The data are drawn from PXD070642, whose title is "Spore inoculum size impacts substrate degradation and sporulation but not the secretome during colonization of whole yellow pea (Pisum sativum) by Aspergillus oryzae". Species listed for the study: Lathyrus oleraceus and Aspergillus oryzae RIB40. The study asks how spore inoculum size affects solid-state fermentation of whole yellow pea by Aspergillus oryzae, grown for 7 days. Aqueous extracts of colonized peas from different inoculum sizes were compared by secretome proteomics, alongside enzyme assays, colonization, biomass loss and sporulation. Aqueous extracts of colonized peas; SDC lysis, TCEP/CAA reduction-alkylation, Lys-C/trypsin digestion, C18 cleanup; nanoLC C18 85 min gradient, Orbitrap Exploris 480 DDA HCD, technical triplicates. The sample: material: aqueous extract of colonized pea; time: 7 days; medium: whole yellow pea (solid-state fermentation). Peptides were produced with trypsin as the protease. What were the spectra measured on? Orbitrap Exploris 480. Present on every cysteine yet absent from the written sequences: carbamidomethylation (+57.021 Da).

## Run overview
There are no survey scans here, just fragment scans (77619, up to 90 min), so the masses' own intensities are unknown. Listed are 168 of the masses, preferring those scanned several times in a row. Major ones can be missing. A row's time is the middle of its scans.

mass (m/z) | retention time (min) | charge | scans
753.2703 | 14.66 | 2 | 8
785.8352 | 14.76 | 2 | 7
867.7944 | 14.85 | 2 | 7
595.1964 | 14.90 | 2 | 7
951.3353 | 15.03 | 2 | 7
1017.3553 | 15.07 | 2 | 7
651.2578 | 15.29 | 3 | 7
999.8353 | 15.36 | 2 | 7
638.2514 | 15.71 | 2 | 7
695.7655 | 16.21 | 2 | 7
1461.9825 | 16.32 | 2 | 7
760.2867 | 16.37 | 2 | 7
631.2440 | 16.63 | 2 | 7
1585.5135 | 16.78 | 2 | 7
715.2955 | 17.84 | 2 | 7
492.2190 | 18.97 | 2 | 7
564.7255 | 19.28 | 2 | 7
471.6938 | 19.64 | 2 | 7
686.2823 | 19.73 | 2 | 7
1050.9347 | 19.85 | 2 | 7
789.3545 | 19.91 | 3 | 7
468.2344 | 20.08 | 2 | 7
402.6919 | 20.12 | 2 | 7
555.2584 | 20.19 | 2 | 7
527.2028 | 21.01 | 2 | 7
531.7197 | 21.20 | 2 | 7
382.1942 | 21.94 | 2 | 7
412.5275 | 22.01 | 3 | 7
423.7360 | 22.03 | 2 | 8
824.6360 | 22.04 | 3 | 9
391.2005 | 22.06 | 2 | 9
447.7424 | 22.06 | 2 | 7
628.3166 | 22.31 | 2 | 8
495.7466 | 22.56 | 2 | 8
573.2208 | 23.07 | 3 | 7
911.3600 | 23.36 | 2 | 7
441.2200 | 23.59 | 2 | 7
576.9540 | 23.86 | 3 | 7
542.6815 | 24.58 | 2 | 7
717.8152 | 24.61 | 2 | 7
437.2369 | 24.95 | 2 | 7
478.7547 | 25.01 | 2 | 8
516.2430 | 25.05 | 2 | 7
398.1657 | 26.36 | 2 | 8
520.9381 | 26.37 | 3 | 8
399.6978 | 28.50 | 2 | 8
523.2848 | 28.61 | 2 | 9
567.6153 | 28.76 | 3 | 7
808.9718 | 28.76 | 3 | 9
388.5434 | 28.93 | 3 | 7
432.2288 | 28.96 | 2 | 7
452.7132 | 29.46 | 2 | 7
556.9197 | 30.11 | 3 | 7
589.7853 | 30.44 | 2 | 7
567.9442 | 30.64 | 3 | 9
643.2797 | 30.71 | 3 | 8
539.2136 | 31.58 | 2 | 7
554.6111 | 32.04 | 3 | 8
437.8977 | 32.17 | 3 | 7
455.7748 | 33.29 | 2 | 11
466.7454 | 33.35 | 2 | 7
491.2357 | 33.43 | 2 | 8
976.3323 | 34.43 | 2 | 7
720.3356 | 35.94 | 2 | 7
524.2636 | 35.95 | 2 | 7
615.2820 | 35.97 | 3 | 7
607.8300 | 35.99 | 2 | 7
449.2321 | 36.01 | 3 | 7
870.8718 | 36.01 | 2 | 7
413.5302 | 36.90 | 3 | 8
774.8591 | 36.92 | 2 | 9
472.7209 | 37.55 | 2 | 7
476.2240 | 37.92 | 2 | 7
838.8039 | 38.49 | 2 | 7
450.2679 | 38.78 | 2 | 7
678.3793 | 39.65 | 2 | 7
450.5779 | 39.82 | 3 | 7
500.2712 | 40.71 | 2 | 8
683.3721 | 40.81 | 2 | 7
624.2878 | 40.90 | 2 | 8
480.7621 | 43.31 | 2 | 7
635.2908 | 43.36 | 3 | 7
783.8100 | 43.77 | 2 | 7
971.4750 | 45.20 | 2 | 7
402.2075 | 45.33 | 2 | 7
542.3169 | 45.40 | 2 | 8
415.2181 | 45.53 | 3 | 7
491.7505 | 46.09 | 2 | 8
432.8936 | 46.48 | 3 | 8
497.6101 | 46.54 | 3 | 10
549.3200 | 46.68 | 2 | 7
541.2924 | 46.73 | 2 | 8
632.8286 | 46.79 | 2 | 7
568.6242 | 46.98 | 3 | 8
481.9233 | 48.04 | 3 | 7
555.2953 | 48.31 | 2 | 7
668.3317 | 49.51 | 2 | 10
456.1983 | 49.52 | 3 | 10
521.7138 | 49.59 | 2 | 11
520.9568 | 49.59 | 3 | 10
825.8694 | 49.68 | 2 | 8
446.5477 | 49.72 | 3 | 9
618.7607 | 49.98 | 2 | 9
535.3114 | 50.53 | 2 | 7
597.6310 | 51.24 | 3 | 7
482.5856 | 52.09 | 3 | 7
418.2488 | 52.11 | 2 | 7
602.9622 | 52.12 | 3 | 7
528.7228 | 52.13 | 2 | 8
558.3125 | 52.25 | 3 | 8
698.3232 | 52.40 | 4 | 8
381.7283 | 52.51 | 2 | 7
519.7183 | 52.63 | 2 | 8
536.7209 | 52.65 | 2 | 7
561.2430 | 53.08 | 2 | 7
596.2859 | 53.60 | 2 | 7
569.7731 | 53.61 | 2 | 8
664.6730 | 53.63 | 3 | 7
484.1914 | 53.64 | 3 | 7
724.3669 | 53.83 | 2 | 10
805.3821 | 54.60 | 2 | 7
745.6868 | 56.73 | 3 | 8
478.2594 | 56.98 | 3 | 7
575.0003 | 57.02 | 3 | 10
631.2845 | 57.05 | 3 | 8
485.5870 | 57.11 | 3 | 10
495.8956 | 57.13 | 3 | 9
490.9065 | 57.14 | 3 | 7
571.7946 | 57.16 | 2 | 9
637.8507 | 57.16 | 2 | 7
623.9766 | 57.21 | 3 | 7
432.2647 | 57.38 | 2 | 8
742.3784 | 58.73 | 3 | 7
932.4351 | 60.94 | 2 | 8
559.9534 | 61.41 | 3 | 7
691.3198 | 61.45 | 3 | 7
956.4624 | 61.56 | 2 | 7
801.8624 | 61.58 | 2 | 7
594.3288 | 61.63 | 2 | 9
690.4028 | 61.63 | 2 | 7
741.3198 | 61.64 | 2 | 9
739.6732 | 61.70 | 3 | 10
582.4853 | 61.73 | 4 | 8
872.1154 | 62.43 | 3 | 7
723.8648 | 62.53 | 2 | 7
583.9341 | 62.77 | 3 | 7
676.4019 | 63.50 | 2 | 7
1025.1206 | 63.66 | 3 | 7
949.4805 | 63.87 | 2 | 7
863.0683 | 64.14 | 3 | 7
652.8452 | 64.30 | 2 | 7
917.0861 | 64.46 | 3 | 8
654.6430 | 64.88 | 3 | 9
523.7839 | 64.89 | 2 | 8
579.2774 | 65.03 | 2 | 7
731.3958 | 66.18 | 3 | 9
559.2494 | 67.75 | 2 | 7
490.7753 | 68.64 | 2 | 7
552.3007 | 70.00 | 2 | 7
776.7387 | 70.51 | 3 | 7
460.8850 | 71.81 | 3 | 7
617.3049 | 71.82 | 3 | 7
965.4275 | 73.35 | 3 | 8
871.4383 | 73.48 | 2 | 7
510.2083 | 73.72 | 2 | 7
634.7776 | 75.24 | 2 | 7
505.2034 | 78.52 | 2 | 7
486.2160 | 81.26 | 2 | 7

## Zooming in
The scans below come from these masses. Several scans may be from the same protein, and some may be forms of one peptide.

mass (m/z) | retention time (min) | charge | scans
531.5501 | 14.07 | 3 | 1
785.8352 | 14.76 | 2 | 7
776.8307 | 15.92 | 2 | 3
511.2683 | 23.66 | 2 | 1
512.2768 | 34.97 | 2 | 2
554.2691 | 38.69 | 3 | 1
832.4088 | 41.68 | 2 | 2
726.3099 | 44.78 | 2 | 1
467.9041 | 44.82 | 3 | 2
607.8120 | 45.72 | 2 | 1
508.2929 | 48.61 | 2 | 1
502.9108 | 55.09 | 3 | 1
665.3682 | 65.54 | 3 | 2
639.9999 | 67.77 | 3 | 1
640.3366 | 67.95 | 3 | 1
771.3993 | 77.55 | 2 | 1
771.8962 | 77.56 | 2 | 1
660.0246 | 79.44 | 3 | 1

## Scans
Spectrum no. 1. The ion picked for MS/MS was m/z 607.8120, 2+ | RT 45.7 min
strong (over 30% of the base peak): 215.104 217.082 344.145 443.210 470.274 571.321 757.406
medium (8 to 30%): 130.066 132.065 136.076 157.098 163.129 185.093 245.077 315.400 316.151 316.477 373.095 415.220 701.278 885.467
Suggested sequence: SEIQWTPPTR
Estimated confidence: 99%
Alternative assignments: n/a
Protein: DNA, SC166 (AO090166000070, Q2U9P4)
Peak labels: 217.082: b2, 470.274: y4, 571.321: y5, 757.406: y6, 885.467: y7

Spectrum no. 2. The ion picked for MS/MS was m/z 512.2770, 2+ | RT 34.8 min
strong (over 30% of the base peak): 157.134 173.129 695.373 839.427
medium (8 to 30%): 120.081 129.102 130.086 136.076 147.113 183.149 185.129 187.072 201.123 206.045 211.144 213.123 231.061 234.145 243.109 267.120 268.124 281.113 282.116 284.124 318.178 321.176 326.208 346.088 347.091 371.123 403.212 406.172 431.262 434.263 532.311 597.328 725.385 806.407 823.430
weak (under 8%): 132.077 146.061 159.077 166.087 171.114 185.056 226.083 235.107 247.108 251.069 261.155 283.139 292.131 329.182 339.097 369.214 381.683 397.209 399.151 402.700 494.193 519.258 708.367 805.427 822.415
Suggested sequence: AINQYLSSK
Estimated confidence: 99%
Alternative assignments: n/a
Protein: glutathione transferase (AO090012000378, Q2UCZ9)
Peak labels: 129.102: y1-H2O, 130.086: y1-NH3, 136.076: Imm-Y, 147.113: y1, 157.134: a2, 185.129: b2, 234.145: y2, 321.176: y3, 406.172: int. NQY, 434.263: y4, 519.258: int. INQY, 597.328: y5, 725.385: y6, 839.427: y7

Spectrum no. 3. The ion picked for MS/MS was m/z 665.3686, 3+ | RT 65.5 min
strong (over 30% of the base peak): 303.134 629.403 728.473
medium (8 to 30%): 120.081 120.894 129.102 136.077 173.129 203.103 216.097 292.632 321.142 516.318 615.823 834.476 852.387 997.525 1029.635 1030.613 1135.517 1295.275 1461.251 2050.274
Suggested sequence: TTNPSHDVISTLVIQQLK
Estimated confidence: 90%
Alternative assignments: n/a
Protein: DNA, SC166 (AO090166000070, Q2U9P4)
Peak labels: 129.102: y1-H2O, 203.103: b2, 516.318: y4, 629.403: y5, 728.473: y6, 852.387: b8, 1029.635: y9

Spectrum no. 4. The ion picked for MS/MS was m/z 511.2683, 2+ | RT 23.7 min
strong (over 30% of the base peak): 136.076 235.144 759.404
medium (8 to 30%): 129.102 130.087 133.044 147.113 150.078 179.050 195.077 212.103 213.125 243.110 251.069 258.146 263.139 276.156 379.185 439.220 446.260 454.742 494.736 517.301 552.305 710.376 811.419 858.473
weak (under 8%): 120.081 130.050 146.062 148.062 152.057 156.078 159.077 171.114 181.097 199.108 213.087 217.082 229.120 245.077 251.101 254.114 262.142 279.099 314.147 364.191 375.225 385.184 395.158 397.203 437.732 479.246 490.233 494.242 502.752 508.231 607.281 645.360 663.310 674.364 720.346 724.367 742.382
Suggested sequence: YVNQAALDK
Estimated confidence: 99%
Alternative assignments: n/a
Protein: DNA, SC102 (AO090102000392, Q2UAG7)
Peak labels: 129.102: y1-H2O, 130.087: y1-NH3, 136.076: Imm-Y, 147.113: y1, 229.120: int. LD, 235.144: a2, 243.110: int. NQ, 262.142: y2, 263.139: b2, 314.147: int. NQA, 375.225: y3, 385.184: int. NQAA, 446.260: y4, 502.752: prec-NH3++, 517.301: y5, 645.360: y6, 742.382: b7-H2O, 759.404: y7, 858.473: y8

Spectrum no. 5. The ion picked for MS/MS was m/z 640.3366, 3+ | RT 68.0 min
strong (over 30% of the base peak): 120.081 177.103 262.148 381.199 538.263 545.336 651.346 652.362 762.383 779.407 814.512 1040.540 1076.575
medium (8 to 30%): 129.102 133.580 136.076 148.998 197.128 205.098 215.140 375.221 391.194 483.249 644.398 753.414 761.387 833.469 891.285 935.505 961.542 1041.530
Suggested sequence: VPVLQDTETGVQIFESR at M+1
Estimated confidence: 99%
Alternative assignments: n/a
Protein: glutathione transferase (AO090012000378, Q2UCZ9)
Peak labels: 120.081: Imm-F, 197.128: b2, 262.148: y2, 381.199: y6-H2O++, 391.194: y3, 538.263: y4, 651.346: y5, 652.362: b6, 753.414: b7, 761.387: y6-H2O, 762.383: y6-NH3, 779.407: y6, 935.505: y8, 1040.540: b10

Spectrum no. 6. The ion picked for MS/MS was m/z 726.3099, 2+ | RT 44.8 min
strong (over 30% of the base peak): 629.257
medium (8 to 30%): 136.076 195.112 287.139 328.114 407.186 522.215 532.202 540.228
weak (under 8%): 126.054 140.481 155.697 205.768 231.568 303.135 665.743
Suggested sequence: no peptide assigned

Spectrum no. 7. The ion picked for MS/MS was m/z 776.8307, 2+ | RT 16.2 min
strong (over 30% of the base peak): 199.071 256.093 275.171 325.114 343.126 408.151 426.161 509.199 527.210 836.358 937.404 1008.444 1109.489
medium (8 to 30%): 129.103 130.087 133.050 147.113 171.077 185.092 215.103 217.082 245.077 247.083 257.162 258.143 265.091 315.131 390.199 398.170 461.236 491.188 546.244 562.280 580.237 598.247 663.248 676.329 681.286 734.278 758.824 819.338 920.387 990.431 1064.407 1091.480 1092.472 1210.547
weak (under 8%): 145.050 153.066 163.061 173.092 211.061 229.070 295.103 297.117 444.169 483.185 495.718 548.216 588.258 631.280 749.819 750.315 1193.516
Suggested sequence: TD(-h2o)GSTTATCNTADQK
Estimated confidence: 35%
Alternative assignments: T(-h2o)DGSTTATCNTADQK, probability 30%; TDGS(-h2o)TTATCNTADQK, probability 20%
The doubt is over which residue is modified.
Protein: Alpha-amylase A type-1/2 (amy1, P0C1B3)
Peak labels for the leading candidate: 129.103: y1-H2O, 130.087: y1-NH3, 147.113: y1, 171.077: a2, 173.092: int. TA, 199.071: b2, 256.093: b3, 257.162: y2-H2O, 258.143: y2-NH3, 275.171: y2, 315.131: a4, 325.114: b4-H2O, 343.126: b4, 390.199: y3, 426.161: b5-H2O, 444.169: b5, 461.236: y4, 495.718: y9-H2O++, 527.210: b6-H2O, 546.244: y10-H2O++, 562.280: y5, 598.247: b7-H2O, 676.329: y6, 819.338: y7-NH3, 836.358: y7, 920.387: y8-NH3, 937.404: y8, 990.431: y9-H2O, 1008.444: y9, 1091.480: y10-H2O, 1092.472: y10-NH3, 1109.489: y10, 1193.516: y11-NH3, 1210.547: y11

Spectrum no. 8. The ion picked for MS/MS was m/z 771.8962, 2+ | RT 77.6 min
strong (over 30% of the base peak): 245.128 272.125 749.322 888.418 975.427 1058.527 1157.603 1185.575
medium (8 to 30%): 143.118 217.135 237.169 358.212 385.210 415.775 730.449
Suggested sequence: DVGIVGLPVTWDRD at M+1
Estimated confidence: 90%
Alternative assignments: n/a
Protein: DNA, SC166 (AO090166000070, Q2U9P4)
Peak labels: 272.125: b3, 385.210: b4, 888.418: y7, 1058.527: y9, 1157.603: y10

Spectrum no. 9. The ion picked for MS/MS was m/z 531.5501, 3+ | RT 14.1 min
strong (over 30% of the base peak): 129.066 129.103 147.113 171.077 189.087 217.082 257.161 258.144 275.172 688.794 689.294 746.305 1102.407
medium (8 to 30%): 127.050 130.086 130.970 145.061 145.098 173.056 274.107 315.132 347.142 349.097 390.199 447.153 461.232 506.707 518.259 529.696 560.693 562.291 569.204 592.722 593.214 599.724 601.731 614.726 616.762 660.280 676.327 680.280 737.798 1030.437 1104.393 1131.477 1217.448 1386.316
Suggested sequence: none found

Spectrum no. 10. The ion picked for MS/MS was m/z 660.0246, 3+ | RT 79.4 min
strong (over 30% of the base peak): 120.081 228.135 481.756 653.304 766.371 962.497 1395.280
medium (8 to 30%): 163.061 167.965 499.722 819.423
Suggested sequence: VQVLFSQLTPVLEGYER
Estimated confidence: 60%
Alternative assignments: n/a
Protein: glutathione transferase (AO090012000378, Q2UCZ9), if the peptide is right
Peak labels: 120.081: Imm-F, 228.135: b2, 481.756: y8++, 766.371: y6, 962.497: y8

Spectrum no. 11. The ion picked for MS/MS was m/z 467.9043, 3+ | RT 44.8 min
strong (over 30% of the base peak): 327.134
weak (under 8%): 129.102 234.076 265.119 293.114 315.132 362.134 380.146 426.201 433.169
Suggested sequence: GVEAEFHSVDLAK
Estimated confidence: 60%
Alternative assignments: n/a
Protein: glutathione transferase (AO090012000378, Q2UCZ9), if the peptide is right
Peak labels: 129.102: a2

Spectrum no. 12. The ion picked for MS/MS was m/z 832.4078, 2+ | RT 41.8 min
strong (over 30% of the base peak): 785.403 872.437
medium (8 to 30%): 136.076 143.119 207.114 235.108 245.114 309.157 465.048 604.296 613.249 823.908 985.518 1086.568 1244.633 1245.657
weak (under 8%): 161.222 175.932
Suggested sequence: YAGQGTTLSPPESDLK
Estimated confidence: 90%
Alternative assignments: n/a
Protein: glutathione transferase (AO090012000378, Q2UCZ9)
Peak labels: 136.076: Imm-Y, 207.114: a2, 235.108: b2, 785.403: y7, 872.437: y8, 985.518: y9, 1086.568: y10, 1244.633: y12

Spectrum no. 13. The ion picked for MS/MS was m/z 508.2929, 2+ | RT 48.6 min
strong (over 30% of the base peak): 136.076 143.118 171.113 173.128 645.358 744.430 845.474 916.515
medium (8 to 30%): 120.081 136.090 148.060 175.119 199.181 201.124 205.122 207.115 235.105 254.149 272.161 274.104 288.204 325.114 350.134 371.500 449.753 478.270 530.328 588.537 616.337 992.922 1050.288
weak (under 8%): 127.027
Suggested sequence: VATVDIELR
Estimated confidence: 99%
Alternative assignments: n/a
Protein: DNA, SC166 (AO090166000070, Q2U9P4)
Peak labels: 143.118: a2, 171.113: b2, 173.128: int. TV-CO, 175.119: y1, 201.124: int. TV, 254.149: b3-H2O, 272.161: b3, 288.204: y2, 449.753: y8-H2O++, 530.328: y4, 645.358: y5, 744.430: y6, 845.474: y7, 916.515: y8

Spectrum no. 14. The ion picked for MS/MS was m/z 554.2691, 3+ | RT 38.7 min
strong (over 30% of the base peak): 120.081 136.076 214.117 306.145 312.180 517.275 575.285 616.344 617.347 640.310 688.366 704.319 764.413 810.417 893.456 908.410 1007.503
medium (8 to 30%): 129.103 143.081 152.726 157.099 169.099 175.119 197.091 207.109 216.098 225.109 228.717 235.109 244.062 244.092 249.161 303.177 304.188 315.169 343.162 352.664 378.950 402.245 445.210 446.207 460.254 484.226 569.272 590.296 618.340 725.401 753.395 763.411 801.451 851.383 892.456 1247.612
Suggested sequence: RGPEEALGFGYGDHR
Estimated confidence: 90%
Alternative assignments: n/a
Protein: DNA, SC166 (AO090166000070, Q2U9P4)
Peak labels: 120.081: Imm-F, 136.076: Imm-Y, 175.119: y1, 312.180: y2, 352.664: y6++, 484.226: y4, 569.272: b5, 640.310: b6, 704.319: y6, 725.401: a7, 753.395: b7, 810.417: b8, 851.383: y7, 908.410: y8
Looks chimeric with: VNEFVDVQR [z=2] - 303.177: y2, 343.162: b3, 517.275: y4, 616.344: y5, 763.411: y6, 892.456: y7

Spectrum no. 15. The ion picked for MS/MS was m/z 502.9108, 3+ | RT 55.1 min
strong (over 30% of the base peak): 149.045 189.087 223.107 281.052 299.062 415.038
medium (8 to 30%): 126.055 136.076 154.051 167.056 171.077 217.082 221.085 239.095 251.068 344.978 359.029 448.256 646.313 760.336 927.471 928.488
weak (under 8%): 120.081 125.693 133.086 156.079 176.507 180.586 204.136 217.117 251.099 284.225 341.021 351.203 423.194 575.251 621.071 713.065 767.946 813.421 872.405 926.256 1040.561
Suggested sequence: SESYLNDLHPFGK
Estimated confidence: 99%
Alternative assignments: n/a
Protein: glutathione transferase (AO090012000378, Q2UCZ9)
Peak labels: 120.081: Imm-F, 136.076: Imm-Y, 189.087: a2, 204.136: y2, 217.082: b2, 351.203: y3, 448.256: y4, 813.421: y7, 927.471: y8, 1040.561: y9

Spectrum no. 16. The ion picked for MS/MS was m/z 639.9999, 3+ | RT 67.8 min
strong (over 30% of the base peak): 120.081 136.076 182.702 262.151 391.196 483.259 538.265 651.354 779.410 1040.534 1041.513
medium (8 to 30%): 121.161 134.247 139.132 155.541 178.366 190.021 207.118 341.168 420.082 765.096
Suggested sequence: VPVLQDTETGVQIFESR
Estimated confidence: 90%
Alternative assignments: n/a
Protein: glutathione transferase (AO090012000378, Q2UCZ9)
Peak labels: 120.081: Imm-F, 262.151: y2, 391.196: y3, 538.265: y4, 651.354: y5, 779.410: y6, 1040.534: b10

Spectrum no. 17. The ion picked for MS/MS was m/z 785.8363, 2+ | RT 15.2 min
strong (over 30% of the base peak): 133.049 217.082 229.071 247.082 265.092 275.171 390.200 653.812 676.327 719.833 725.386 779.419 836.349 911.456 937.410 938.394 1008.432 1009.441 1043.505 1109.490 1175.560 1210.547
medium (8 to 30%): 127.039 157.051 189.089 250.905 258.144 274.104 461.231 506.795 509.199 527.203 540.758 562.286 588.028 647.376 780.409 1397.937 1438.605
Suggested sequence: TDGSTTATCNTADQK
Estimated confidence: 99%
Alternative assignments: n/a
Protein: Alpha-amylase A type-1/2 (amy1, P0C1B3)
Peak labels: 189.089: a2, 217.082: b2, 258.144: y2-NH3, 274.104: b3, 275.171: y2, 390.200: y3, 461.231: y4, 562.286: y5, 676.327: y6, 836.349: y7, 937.410: y8, 1008.432: y9, 1009.441: y9 isotope, 1109.490: y10, 1210.547: y11

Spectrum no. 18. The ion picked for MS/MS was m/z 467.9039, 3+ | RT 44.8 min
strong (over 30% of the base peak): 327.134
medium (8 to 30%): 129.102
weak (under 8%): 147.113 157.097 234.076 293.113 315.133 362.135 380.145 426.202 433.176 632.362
Suggested sequence: GVEAEFHSVDLAK
Estimated confidence: 90%
Alternative assignments: n/a
Protein: glutathione transferase (AO090012000378, Q2UCZ9)
Peak labels: 129.102: a2, 147.113: y1, 157.097: b2, 632.362: y6

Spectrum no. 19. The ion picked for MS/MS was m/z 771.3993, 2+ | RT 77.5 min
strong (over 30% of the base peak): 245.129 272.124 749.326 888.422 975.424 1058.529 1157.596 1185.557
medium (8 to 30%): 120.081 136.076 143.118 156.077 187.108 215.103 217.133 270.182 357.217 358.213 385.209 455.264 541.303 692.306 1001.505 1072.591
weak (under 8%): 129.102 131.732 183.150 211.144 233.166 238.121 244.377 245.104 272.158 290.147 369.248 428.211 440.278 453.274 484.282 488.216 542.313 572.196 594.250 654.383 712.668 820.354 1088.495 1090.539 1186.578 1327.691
Suggested sequence: DVGIVGLPVTWDRD
Estimated confidence: 99%
Alternative assignments: n/a
Protein: DNA, SC166 (AO090166000070, Q2U9P4)
Peak labels: 183.150: int. LP-CO, 187.108: a2, 211.144: int. LP, 215.103: b2, 270.182: int. VGI, 272.124: b3, 290.147: y2, 357.217: a4, 369.248: int. VGIV, 385.209: b4, 484.282: b5, 541.303: b6, 654.383: b7, 692.306: y5, 888.422: y7, 1001.505: y8, 1058.529: y9, 1157.596: y10, 1327.691: y12

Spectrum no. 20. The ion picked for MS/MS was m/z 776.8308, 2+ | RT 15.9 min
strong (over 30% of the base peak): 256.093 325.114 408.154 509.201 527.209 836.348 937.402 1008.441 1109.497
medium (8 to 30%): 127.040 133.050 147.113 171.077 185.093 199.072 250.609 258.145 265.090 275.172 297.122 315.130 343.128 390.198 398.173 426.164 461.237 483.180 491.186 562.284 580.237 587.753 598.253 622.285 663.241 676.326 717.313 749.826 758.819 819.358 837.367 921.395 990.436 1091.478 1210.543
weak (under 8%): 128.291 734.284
Suggested sequence: TD(-h2o)GSTTATCNTADQK
Estimated confidence: 45%
Alternative assignments: T(-h2o)DGSTTATCNTADQK, probability 40%
The doubt is over which residue is modified.
Protein: Alpha-amylase A type-1/2 (amy1, P0C1B3)
Peak labels for the leading candidate: 147.113: y1, 171.077: a2, 199.072: b2, 256.093: b3, 258.145: y2-NH3, 275.172: y2, 315.130: a4, 325.114: b4-H2O, 343.128: b4, 390.198: y3, 426.164: b5-H2O, 461.237: y4, 527.209: b6-H2O, 562.284: y5, 598.253: b7-H2O, 676.326: y6, 717.313: b8, 836.348: y7, 937.402: y8, 990.436: y9-H2O, 1008.441: y9, 1091.478: y10-H2O, 1109.497: y10, 1210.543: y11

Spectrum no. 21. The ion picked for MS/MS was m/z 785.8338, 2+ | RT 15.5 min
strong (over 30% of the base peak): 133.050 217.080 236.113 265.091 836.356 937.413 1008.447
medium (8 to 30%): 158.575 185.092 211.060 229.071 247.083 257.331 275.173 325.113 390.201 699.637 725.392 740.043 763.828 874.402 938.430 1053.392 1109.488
Same precursor as scan 17 and at about the same time. Shared peaks include that scan's b2, y2, y3, y7, y8, y9 and y10.
Suggested sequence: TDGSTTATCNTADQK
Estimated confidence: 99%
Alternative assignments: n/a
Protein: Alpha-amylase A type-1/2 (amy1, P0C1B3)
Peak labels: 217.080: b2, 275.173: y2, 390.201: y3, 836.356: y7, 937.413: y8, 1008.447: y9, 1109.488: y10

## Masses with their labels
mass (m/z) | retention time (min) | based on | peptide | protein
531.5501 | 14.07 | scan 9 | not assigned | -
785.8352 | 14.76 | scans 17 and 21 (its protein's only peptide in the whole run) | TDGSTTATCNTADQK | amy1 (rests on one peptide)
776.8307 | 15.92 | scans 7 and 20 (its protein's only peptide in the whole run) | TD(-h2o)GSTTATCNTADQK (site uncertain) | amy1 (rests on one peptide)
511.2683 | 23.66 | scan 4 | YVNQAALDK | DNA, SC102 (Q2UAG7)
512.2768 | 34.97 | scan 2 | AINQYLSSK | glutathione transferase (Q2UCZ9)
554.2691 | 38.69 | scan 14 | RGPEEALGFGYGDHR | DNA, SC166 (Q2U9P4)
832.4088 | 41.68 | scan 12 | YAGQGTTLSPPESDLK | glutathione transferase (Q2UCZ9)
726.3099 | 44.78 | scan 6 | not assigned | -
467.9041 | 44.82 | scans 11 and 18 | GVEAEFHSVDLAK | glutathione transferase (Q2UCZ9)
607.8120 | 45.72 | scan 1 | SEIQWTPPTR | DNA, SC166 (Q2U9P4)
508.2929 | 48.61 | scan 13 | VATVDIELR | DNA, SC166 (Q2U9P4)
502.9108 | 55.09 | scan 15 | SESYLNDLHPFGK | glutathione transferase (Q2UCZ9)
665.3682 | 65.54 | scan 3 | TTNPSHDVISTLVIQQLK | DNA, SC166 (Q2U9P4)
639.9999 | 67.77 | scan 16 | VPVLQDTETGVQIFESR | glutathione transferase (Q2UCZ9)
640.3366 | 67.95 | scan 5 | VPVLQDTETGVQIFESR at M+1 | glutathione transferase (Q2UCZ9)
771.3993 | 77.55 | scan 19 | DVGIVGLPVTWDRD | DNA, SC166 (Q2U9P4)
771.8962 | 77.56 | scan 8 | DVGIVGLPVTWDRD at M+1 | DNA, SC166 (Q2U9P4)
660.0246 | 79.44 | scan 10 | VQVLFSQLTPVLEGYER (uncertain) | glutathione transferase (Q2UCZ9), if the peptide is right

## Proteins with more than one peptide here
- Scans 1, 3, 8, 13, 14 and 19: 5 peptides of DNA, SC166 (AO090166000070, Q2U9P4). These scans cover residues 205-222, 295-303, 339-353 and 385-408 of its 408 residues.
- Scans 2, 5, 12, 15, 16 and 18: 5 peptides of glutathione transferase (AO090012000378, Q2UCZ9). These scans cover residues 25-37 and 42-96 of its 231 residues. Scans 10 and 11 may belong here too.